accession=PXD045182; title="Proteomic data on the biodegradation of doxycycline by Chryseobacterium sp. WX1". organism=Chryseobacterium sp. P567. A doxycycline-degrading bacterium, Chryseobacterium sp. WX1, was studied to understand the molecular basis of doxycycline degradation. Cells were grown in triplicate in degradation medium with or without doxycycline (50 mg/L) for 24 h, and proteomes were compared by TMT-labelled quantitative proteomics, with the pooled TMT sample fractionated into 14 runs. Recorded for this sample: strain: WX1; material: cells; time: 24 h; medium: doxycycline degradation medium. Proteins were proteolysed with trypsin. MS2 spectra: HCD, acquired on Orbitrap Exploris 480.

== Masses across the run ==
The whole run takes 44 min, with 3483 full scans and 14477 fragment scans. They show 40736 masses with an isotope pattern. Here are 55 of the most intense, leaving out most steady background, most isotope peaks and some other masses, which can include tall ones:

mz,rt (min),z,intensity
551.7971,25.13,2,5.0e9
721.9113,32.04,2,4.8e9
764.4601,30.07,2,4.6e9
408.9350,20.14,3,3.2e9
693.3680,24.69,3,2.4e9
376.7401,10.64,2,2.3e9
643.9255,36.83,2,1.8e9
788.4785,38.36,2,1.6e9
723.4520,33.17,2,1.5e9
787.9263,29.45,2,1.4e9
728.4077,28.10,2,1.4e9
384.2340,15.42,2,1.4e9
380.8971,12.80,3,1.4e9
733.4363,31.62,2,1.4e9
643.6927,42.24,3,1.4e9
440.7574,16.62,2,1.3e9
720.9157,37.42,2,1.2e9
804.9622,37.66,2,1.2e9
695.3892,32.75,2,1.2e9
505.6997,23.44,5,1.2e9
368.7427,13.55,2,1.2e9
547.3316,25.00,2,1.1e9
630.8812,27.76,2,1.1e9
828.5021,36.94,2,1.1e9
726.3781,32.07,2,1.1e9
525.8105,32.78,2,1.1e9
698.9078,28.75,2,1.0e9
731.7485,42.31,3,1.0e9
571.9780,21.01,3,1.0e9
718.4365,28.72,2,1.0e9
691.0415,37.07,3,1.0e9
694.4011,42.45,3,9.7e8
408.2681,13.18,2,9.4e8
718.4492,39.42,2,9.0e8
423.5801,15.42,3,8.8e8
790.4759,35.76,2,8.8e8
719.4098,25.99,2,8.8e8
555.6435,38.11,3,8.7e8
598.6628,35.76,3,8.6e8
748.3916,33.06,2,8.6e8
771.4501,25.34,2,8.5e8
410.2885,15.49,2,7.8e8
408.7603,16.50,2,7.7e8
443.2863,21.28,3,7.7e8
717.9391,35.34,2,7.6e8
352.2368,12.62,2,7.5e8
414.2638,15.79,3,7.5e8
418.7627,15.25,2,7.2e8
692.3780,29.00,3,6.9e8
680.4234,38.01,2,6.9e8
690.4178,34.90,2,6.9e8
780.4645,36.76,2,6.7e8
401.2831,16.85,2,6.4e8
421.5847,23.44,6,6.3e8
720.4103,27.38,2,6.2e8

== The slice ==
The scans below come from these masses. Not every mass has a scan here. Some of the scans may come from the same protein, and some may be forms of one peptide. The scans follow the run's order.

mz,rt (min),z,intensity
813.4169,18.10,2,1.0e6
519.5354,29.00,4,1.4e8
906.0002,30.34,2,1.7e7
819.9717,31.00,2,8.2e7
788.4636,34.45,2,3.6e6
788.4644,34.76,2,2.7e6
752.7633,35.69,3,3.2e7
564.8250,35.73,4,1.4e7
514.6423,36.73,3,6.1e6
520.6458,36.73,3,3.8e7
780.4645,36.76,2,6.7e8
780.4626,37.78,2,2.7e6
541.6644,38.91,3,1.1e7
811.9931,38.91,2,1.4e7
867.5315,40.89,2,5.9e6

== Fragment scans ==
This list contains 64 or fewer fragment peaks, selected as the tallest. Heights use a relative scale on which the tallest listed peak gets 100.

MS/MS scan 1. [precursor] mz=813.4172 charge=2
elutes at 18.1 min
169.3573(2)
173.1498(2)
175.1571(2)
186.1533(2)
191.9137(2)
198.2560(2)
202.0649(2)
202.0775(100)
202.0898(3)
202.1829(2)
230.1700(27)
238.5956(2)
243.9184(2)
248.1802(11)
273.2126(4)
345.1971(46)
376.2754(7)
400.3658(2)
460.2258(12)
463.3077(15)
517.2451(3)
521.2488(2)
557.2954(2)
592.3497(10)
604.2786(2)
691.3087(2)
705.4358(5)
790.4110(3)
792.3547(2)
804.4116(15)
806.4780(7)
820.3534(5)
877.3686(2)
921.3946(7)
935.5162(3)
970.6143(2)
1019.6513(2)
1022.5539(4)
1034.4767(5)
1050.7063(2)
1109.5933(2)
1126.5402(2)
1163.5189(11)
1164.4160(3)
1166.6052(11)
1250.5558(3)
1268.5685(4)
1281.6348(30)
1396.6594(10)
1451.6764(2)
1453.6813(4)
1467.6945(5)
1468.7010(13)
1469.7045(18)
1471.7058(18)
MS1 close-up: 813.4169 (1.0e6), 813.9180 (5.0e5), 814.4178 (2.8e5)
Call: [+229.1629]-N[+0.9840]DGSSETIESK[+229.1629] (99%)
Protein: Dihydrolipoyl dehydrogenase (lpdA, A0A411DQB5, Chryseobacterium indologenes)
Fragment matches: cleaved tag at 230.1700; b1 at 345.1971; y1 at 376.2754; b2 at 460.2258; y2 at 463.3077; b3 at 517.2451; y3 at 592.3497; b4 at 604.2786; b5 at 691.3087; y4 at 705.4358; a6 at 792.3547; precursor-H2O 2+ at 804.4116; y5 at 806.4780; b6 at 820.3534; b7 at 921.3946; y6 at 935.5162; y7 at 1022.5539; b8 at 1034.4767; y8 at 1109.5933; b9 at 1163.5189; y9 at 1166.6052; b10 at 1250.5558; y10 at 1281.6348

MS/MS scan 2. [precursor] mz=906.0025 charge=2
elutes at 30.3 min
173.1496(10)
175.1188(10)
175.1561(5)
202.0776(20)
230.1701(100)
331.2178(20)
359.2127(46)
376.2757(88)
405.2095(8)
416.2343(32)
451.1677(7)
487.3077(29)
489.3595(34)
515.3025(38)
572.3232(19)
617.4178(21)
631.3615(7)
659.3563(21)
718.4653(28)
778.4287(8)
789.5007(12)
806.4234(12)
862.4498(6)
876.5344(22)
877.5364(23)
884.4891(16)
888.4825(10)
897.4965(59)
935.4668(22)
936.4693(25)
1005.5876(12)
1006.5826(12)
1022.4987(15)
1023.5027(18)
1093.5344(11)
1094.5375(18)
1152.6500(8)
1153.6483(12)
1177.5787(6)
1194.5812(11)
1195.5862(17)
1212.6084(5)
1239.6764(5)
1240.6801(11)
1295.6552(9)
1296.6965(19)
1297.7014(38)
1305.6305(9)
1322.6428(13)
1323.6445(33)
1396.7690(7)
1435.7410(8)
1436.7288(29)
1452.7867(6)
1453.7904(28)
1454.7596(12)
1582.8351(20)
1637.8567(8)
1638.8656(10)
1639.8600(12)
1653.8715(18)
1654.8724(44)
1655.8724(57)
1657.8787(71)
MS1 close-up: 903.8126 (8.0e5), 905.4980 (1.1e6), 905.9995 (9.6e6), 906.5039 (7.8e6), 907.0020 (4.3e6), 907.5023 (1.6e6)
Call: [+229.1629]-EGVGSFESATQIK[+229.1629] (99%)
Protein: Dihydrolipoyl dehydrogenase (lpdA, A0A411DQB5, Chryseobacterium indologenes)
Fragment matches: cleaved tag at 230.1701; a1 at 331.2178; b1 at 359.2127; y1 at 376.2757; b2 at 416.2343; a3 at 487.3077; y2 at 489.3595; b3 at 515.3025; b4 at 572.3232; y3 at 617.4178; a5 at 631.3615; b5 at 659.3563; y4 at 718.4653; a6 at 778.4287; y5 at 789.5007; b6 at 806.4234; y6 at 876.5344; y6 isotope at 877.5364; b7 at 935.4668; b7 isotope at 936.4693; b8 at 1022.4987; b8 isotope at 1023.5027; b9 at 1093.5344; y8 at 1152.6500; y8 isotope at 1153.6483; b10 at 1194.5812; y9 at 1239.6764; y10 at 1296.6965; b11 at 1322.6428; y12 at 1452.7867

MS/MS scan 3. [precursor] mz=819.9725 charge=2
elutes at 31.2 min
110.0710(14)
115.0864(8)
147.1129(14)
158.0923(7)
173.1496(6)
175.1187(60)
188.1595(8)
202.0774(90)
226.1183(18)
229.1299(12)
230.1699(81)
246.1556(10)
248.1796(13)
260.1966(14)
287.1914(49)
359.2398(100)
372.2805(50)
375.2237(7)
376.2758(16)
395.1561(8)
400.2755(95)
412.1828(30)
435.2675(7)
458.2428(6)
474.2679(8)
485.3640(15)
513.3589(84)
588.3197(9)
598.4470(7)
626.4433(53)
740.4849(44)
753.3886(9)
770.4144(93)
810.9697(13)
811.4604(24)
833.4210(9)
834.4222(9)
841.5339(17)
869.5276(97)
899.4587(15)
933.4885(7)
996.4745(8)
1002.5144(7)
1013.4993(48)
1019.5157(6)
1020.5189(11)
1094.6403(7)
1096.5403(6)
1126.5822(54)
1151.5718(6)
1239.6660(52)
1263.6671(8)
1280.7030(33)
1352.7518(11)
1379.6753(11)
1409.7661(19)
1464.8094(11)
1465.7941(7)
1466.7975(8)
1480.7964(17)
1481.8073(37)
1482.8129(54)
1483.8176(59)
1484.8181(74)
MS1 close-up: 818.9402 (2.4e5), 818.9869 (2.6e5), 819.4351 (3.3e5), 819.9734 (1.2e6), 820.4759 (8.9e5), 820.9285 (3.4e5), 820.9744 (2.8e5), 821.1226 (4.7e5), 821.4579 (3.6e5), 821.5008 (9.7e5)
Call: [+229.1629]-GIIINEPQADIAR (99%)
Protein: Dihydrolipoyl dehydrogenase (lpdA, A0A411DQB5, Chryseobacterium indologenes)
Fragment matches: y1-NH3 at 158.0923; y1 at 175.1187; PQ internal at 226.1183; y2-NH3 at 229.1299; cleaved tag at 230.1699; y2 at 246.1556; b1 at 287.1914; y3 at 359.2398; a2 at 372.2805; b2 at 400.2755; PQAD internal at 412.1828; y4 at 474.2679; a3 at 485.3640; b3 at 513.3589; a4 at 598.4470; b4 at 626.4433; b5 at 740.4849; y7-NH3 at 753.3886; y7 at 770.4144; precursor-H2O 2+ at 810.9697; precursor-NH3 2+ at 811.4604; a6 at 841.5339; b6 at 869.5276; y8 at 899.4587; y9-NH3 at 996.4745; y9 at 1013.4993; b8 at 1094.6403; y10 at 1126.5822; y11 at 1239.6660; b10-NH3 at 1263.6671; b10 at 1280.7030; y12 at 1352.7518

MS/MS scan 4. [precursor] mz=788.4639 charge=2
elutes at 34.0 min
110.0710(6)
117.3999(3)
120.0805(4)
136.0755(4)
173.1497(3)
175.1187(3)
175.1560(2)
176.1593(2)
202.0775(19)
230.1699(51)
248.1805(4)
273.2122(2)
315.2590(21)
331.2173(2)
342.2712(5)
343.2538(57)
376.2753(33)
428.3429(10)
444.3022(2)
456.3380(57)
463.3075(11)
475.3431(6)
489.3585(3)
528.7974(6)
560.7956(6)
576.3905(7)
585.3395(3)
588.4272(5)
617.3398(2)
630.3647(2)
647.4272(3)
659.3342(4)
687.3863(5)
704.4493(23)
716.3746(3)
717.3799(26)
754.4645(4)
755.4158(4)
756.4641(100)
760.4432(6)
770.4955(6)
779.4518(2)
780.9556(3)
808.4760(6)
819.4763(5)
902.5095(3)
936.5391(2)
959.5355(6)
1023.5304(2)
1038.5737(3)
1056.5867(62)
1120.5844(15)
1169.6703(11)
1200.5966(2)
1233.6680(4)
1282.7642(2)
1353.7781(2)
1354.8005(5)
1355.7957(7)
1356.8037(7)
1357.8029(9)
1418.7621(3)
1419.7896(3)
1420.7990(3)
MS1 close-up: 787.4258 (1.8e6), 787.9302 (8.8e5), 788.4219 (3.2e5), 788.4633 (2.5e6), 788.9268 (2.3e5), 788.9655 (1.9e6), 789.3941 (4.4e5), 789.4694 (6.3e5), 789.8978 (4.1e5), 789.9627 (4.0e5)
Call: [+229.1629]-IIPGM[+15.9949]DGALSK[+229.1629] (99%)
Protein: Dihydrolipoyl dehydrogenase (lpdA, A0A411DQB5, Chryseobacterium indologenes)
Fragment matches: cleaved tag at 230.1699; a1 at 315.2590; b1 at 343.2538; y1 at 376.2753; a2 at 428.3429; b2 at 456.3380; y2 at 463.3075; y9-CH4SO 2+ at 528.7974; y9 2+ at 560.7956; y3 at 576.3905; y10-CH4SO 2+ at 585.3395; y10 2+ at 617.3398; y4 at 647.4272; y5 at 704.4493; precursor-CH4SO 2+ at 756.4641; precursor-H2O 2+ at 779.4518; b6-CH4SO at 808.4760; y6 at 819.4763; y7-CH4SO at 902.5095; b8-CH4SO at 936.5391; y8-CH4SO at 959.5355; y8 at 1023.5304; y9-CH4SO at 1056.5867; y9 at 1120.5844; y10-CH4SO at 1169.6703; y10 at 1233.6680

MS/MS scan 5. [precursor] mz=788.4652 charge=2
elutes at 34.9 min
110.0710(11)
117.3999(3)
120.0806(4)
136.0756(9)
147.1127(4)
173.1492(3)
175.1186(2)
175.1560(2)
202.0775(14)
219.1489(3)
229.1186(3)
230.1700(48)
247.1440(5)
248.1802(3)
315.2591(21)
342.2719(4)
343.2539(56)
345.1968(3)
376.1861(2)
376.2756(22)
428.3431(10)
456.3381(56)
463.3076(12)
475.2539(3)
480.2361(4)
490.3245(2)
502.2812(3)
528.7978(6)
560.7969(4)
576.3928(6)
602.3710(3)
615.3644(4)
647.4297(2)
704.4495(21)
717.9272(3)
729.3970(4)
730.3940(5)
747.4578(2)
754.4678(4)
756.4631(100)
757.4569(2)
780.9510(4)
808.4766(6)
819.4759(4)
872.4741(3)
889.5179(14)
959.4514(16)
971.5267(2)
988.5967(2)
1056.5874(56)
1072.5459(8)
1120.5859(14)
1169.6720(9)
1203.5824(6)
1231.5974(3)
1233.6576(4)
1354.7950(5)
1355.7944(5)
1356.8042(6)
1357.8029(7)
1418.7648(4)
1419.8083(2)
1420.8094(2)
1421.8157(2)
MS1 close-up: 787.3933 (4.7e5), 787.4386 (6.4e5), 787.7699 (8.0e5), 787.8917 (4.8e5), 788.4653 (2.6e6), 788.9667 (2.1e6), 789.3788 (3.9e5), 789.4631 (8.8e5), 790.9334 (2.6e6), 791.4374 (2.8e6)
Same precursor as scan 4. Recurring here: that scan's y1, y2, y3, y4, y5, y6, y9 and y9 2+.
Call: [+229.1629]-IIPGM[+15.9949]DGALSK[+229.1629] (99%)
Protein: Dihydrolipoyl dehydrogenase (lpdA, A0A411DQB5, Chryseobacterium indologenes)
Fragment matches: cleaved tag at 230.1700; a1 at 315.2591; b1 at 343.2539; y1 at 376.2756; a2 at 428.3431; b2 at 456.3381; y2 at 463.3076; y9-CH4SO 2+ at 528.7978; y9 2+ at 560.7969; y3 at 576.3928; y4 at 647.4297; y5 at 704.4495; precursor-CH4SO 2+ at 756.4631; b6-CH4SO at 808.4766; y6 at 819.4759; b6 at 872.4741; y9-CH4SO at 1056.5874; y9 at 1120.5859; y10-CH4SO at 1169.6720

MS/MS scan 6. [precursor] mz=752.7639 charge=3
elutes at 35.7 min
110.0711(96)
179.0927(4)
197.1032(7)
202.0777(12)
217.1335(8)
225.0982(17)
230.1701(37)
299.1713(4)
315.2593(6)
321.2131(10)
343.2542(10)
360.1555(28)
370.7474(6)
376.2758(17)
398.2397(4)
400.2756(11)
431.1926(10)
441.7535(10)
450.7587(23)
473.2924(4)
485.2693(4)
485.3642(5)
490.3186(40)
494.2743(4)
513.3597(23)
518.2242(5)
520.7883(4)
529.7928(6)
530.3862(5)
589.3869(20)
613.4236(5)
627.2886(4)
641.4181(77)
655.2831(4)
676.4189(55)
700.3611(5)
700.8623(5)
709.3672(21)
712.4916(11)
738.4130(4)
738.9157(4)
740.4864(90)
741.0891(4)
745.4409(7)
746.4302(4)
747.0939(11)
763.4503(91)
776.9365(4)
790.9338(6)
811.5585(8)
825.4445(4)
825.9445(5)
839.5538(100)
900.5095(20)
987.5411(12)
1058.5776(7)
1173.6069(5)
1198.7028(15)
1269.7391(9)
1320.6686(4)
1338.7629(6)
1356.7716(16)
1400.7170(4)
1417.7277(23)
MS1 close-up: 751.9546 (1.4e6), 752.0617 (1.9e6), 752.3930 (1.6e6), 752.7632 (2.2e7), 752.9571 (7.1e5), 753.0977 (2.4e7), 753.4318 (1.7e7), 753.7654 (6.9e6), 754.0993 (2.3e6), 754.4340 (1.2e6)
Call: [+229.1629]-LGLQVVPFDASHSSVNK[+229.1629] (99%)
Protein: Aspartate carbamoyltransferase (pyrB, A0AAD0YT14, Chryseobacterium indologenes)
Fragment matches: imm H at 110.0711; SH-CO internal at 197.1032; SH internal at 225.0982; cleaved tag at 230.1701; GLQ internal at 299.1713; a1 at 315.2593; b1 at 343.2542; PFD internal at 360.1555; y1 at 376.2758; GLQV internal at 398.2397; b2 at 400.2756; PFDA internal at 431.1926; y6-H2O 2+ at 441.7535; y6 2+ at 450.7587; y2-NH3 at 473.2924; y7-H2O 2+ at 485.2693; a3 at 485.3642; y2 at 490.3186; y7 2+ at 494.2743; b3 at 513.3597; PFDAS internal at 518.2242; y8-H2O 2+ at 520.7883; y8 2+ at 529.7928; y3 at 589.3869; a4 at 613.4236; b4 at 641.4181; PFDASH internal at 655.2831; y4 at 676.4189; y11-H2O 2+ at 700.3611; y11-H2O 2+ isotope at 700.8623; y11 2+ at 709.3672; a5 at 712.4916; b12-H2O 2+ at 738.4130; b12-H2O 2+ isotope at 738.9157; b5 at 740.4864; y5-H2O at 745.4409; y5-NH3 at 746.4302; precursor-NH3 3+ at 747.0939; y5 at 763.4503; b13 2+ at 790.9338; a6 at 811.5585; b14-H2O 2+ at 825.4445; b14-NH3 2+ at 825.9445; b6 at 839.5538; y6 at 900.5095; y7 at 987.5411; y8 at 1058.5776; y9 at 1173.6069; b9 at 1198.7028; b10 at 1269.7391; y10 at 1320.6686; b11-H2O at 1338.7629; b11 at 1356.7716; y11 at 1417.7277

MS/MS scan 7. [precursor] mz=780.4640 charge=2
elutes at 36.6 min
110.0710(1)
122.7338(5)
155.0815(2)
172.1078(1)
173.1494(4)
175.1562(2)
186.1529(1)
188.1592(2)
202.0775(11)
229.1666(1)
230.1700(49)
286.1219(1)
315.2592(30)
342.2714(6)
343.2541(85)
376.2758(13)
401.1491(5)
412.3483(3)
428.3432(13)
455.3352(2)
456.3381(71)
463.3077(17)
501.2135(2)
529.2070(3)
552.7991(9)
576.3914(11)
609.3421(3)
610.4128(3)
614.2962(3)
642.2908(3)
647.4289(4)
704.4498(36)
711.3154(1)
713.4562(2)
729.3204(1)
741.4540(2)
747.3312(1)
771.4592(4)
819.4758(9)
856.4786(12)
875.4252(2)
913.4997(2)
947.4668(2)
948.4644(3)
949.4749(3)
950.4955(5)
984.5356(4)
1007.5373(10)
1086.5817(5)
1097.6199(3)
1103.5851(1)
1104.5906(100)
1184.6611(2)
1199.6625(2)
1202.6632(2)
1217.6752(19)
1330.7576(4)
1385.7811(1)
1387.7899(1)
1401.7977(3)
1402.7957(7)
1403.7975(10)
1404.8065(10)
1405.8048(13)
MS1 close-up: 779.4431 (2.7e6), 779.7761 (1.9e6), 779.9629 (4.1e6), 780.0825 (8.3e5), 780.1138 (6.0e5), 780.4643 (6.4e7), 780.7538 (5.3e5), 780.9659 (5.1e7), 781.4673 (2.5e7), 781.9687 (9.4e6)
Compared with scan 4, the neutral mass is about 16.00 Da lighter. The peaks in common include scan 4's b1, b2, y1, y2, y3, y4, y5 and y6. Shifted by that mass, divided by the ion's charge: scan 4's y8 to 1007.5373, y9 to 1104.5906, y9 2+ to 552.7991, y10 to 1217.6752, y10 2+ to 609.3421.
Call: [+229.1629]-IIPGMDGALSK[+229.1629] (99%)
Protein: Dihydrolipoyl dehydrogenase (lpdA, A0A411DQB5, Chryseobacterium indologenes)
Fragment matches: PG internal at 155.0815; cleaved tag at 230.1700; PGM internal at 286.1219; a1 at 315.2592; b1 at 343.2541; y1 at 376.2758; PGMD internal at 401.1491; a2 at 428.3432; b2 at 456.3381; y2 at 463.3077; PGMDGA internal at 529.2070; y9 2+ at 552.7991; y3 at 576.3914; y10 2+ at 609.3421; b4 at 610.4128; y4 at 647.4289; y5 at 704.4498; a5 at 713.4562; b5 at 741.4540; precursor-H2O 2+ at 771.4592; y6 at 819.4758; b6 at 856.4786; b7 at 913.4997; b8 at 984.5356; y8 at 1007.5373; y9-H2O at 1086.5817; b9 at 1097.6199; y9 at 1104.5906; b10 at 1184.6611; y10-H2O at 1199.6625; y10 at 1217.6752

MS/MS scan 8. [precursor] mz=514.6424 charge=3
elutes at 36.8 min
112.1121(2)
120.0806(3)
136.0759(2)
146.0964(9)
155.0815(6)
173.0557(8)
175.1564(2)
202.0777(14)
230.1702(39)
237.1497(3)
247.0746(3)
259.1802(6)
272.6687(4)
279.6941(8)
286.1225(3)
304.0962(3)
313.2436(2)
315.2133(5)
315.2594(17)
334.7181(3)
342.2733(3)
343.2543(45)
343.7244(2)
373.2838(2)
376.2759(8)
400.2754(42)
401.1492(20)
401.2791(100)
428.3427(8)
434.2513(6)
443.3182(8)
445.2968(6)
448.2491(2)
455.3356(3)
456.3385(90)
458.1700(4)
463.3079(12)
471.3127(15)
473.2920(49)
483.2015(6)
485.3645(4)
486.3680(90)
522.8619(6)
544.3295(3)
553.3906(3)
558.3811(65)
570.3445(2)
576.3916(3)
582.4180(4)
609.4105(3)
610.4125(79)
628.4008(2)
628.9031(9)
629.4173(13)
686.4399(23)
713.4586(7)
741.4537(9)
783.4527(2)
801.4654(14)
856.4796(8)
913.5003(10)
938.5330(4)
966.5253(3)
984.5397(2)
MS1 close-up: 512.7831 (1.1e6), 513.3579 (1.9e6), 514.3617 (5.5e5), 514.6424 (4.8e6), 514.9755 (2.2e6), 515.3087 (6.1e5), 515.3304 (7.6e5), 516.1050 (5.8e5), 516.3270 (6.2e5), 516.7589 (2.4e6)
Call: [+229.1629]-IIPGMDGALS[-18.0106]K[+229.1629] (40%); anything else (60%)
Protein: Dihydrolipoyl dehydrogenase (lpdA, A0A411DQB5, Chryseobacterium indologenes), if the peptide is right
Fragment matches: PG internal at 155.0815; DG internal at 173.0557; cleaved tag at 230.1702; MD internal at 247.0746; y3 2+ at 279.6941; PGM internal at 286.1225; GMD internal at 304.0962; y4 2+ at 315.2133; a1 at 315.2594; y5-H2O 2+ at 334.7181; b1 at 343.2543; y5 2+ at 343.7244; y1 at 376.2759; PGMD internal at 401.1492; a2 at 428.3427; y2 at 445.2968; b2 at 456.3385; PGMDG internal at 458.1700; b3 at 553.3906; y3 at 558.3811; a4 at 582.4180; b4 at 610.4125; y4 at 629.4173; y5 at 686.4399; a5 at 713.4586; b5 at 741.4537; y6-H2O at 783.4527; y6 at 801.4654; b6 at 856.4796; b7 at 913.5003; b8-H2O at 966.5253; b8 at 984.5397

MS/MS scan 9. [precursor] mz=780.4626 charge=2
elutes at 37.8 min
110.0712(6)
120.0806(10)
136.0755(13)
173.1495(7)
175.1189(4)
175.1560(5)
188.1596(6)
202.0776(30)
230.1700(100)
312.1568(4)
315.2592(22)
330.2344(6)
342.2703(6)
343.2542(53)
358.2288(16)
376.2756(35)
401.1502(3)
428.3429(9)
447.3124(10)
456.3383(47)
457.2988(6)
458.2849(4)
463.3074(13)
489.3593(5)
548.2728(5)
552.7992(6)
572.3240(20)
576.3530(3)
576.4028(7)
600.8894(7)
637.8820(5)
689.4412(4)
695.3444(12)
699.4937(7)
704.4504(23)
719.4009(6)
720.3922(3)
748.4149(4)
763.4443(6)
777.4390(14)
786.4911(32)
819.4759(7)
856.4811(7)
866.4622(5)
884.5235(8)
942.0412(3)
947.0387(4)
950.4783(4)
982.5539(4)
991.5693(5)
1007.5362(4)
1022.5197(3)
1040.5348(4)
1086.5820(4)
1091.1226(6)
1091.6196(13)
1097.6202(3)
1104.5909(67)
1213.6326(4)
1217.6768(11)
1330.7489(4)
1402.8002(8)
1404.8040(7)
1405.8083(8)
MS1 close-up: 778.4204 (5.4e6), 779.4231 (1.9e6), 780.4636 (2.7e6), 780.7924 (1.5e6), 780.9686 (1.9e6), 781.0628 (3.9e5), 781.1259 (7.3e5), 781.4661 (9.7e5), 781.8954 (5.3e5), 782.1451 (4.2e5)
Same precursor as scan 7. The peaks in common include scan 7's y1, y2, y5, y6, y8, y9, y9 2+ and y10.
Call: [+229.1629]-IIPGMDGALSK[+229.1629] (99%)
Protein: Dihydrolipoyl dehydrogenase (lpdA, A0A411DQB5, Chryseobacterium indologenes)
Fragment matches: cleaved tag at 230.1700; a1 at 315.2592; b1 at 343.2542; y1 at 376.2756; PGMD internal at 401.1502; a2 at 428.3429; b2 at 456.3383; y2 at 463.3074; y9 2+ at 552.7992; y5 at 704.4504; y6 at 819.4759; b6 at 856.4811; y8 at 1007.5362; y9-H2O at 1086.5820; b9 at 1097.6202; y9 at 1104.5909; y10 at 1217.6768

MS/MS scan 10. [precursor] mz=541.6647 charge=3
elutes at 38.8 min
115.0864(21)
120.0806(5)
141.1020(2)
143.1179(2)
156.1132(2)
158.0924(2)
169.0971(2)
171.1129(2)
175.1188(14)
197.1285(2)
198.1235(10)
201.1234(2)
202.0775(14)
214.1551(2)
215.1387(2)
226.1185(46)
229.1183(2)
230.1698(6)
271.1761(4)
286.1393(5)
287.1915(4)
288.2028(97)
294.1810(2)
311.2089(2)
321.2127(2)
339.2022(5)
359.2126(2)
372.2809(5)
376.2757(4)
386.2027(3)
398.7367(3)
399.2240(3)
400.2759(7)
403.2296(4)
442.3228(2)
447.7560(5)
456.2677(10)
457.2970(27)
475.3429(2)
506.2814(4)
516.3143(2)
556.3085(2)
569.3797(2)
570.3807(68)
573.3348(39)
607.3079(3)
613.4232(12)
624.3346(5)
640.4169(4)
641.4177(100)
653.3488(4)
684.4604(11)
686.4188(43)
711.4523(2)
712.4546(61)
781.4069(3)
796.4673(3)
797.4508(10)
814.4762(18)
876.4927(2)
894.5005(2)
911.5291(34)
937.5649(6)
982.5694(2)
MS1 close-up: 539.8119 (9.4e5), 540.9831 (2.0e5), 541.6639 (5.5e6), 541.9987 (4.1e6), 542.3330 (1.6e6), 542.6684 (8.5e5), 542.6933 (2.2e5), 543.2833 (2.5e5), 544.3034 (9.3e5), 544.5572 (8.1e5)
Call: [+229.1629]-GIGLAAPQIGLDIR (99%)
Protein: Peptide deformylase (def, A0A411DPF0, Chryseobacterium indologenes)
Fragment matches: AP-CO internal at 141.1020; IG-CO internal at 143.1179; y1-NH3 at 158.0924; AP internal at 169.0971; IG internal at 171.1129; y1 at 175.1188; PQ-CO internal at 198.1235; LD-CO internal at 201.1234; PQ internal at 226.1185; LD internal at 229.1183; cleaved tag at 230.1698; y2-NH3 at 271.1761; GLD internal at 286.1393; b1 at 287.1915; y2 at 288.2028; PQI internal at 339.2022; a2 at 372.2809; y3-NH3 at 386.2027; y7-H2O 2+ at 398.7367; IGLD internal at 399.2240; b2 at 400.2759; y3 at 403.2296; y8-NH3 2+ at 447.7560; y8 2+ at 456.2677; b3 at 457.2970; y4 at 516.3143; y5-NH3 at 556.3085; b4 at 570.3807; y5 at 573.3348; a5 at 613.4232; PQIGLD internal at 624.3346; b5 at 641.4177; a6 at 684.4604; y6 at 686.4188; b6 at 712.4546; y7-H2O at 796.4673; y7-NH3 at 797.4508; y7 at 814.4762; y8-NH3 at 894.5005; y8 at 911.5291; b8 at 937.5649; y9 at 982.5694

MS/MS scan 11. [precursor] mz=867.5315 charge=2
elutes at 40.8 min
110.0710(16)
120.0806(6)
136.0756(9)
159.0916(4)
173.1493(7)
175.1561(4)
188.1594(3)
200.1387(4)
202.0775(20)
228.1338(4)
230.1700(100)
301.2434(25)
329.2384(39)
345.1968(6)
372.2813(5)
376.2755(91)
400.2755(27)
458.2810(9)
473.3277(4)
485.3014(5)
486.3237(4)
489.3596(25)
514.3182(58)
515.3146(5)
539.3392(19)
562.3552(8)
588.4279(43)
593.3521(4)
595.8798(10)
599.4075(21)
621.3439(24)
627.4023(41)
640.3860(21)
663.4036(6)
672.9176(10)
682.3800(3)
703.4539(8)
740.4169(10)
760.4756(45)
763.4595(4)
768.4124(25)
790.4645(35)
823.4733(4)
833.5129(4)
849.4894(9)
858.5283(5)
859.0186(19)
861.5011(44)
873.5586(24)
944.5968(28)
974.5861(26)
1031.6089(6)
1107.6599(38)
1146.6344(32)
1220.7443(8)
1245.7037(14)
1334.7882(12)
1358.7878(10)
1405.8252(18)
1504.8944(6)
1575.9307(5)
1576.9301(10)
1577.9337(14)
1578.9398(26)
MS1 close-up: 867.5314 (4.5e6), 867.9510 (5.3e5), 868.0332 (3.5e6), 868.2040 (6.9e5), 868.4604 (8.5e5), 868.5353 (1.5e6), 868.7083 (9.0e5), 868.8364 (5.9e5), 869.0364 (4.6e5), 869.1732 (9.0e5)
Call: [+229.1629]-VANIYAIGDVIK[+229.1629] (99%)
Protein: Dihydrolipoyl dehydrogenase (lpdA, A0A411DQB5, Chryseobacterium indologenes)
Fragment matches: imm Y at 136.0756; NI-CO internal at 200.1387; NI internal at 228.1338; cleaved tag at 230.1700; a1 at 301.2434; b1 at 329.2384; a2 at 372.2813; y1 at 376.2755; b2 at 400.2755; a3 at 486.3237; y2 at 489.3596; b3 at 514.3182; y3 at 588.4279; a4 at 599.4075; b4 at 627.4023; y4 at 703.4539; y5 at 760.4756; b5 at 790.4645; a6 at 833.5129; precursor-H2O 2+ at 858.5283; precursor-NH3 2+ at 859.0186; b6 at 861.5011; y6 at 873.5586; y7 at 944.5968; b7 at 974.5861; b8 at 1031.6089; y8 at 1107.6599; b9 at 1146.6344; y9 at 1220.7443; b10 at 1245.7037; y10 at 1334.7882; b11 at 1358.7878; y11 at 1405.8252

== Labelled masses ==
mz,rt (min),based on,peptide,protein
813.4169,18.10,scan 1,[+229.1629]-N[+0.9840]DGSSETIESK[+229.1629],lpdA
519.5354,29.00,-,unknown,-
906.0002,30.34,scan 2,[+229.1629]-EGVGSFESATQIK[+229.1629],lpdA
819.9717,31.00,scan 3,[+229.1629]-GIIINEPQADIAR,lpdA
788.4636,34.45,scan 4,[+229.1629]-IIPGM[+15.9949]DGALSK[+229.1629],lpdA
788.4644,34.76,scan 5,[+229.1629]-IIPGM[+15.9949]DGALSK[+229.1629],lpdA
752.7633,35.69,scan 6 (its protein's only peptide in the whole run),[+229.1629]-LGLQVVPFDASHSSVNK[+229.1629],pyrB (rests on one peptide)
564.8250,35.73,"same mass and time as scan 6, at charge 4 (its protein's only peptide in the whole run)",[+229.1629]-LGLQVVPFDASHSSVNK[+229.1629],pyrB (rests on one peptide)
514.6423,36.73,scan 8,[+229.1629]-IIPGMDGALS[-18.0106]K[+229.1629] (only a guess),"lpdA, if the peptide is right"
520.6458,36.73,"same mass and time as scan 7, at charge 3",[+229.1629]-IIPGMDGALSK[+229.1629],lpdA
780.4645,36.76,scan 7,[+229.1629]-IIPGMDGALSK[+229.1629],lpdA
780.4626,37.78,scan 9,[+229.1629]-IIPGMDGALSK[+229.1629],lpdA
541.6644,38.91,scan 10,[+229.1629]-GIGLAAPQIGLDIR,def
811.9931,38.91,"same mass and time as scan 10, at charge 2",[+229.1629]-GIGLAAPQIGLDIR,def
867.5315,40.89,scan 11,[+229.1629]-VANIYAIGDVIK[+229.1629],lpdA

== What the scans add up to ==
- Scans 1, 2, 3, 4, 5, 7, 9 and 11: 5 peptides of Dihydrolipoyl dehydrogenase (lpdA, A0A411DQB5, Chryseobacterium indologenes). These scans cover residues 71-83, 112-124, 128-138, 209-219 and 305-316 of its 467 residues. Scan 8 may belong here too.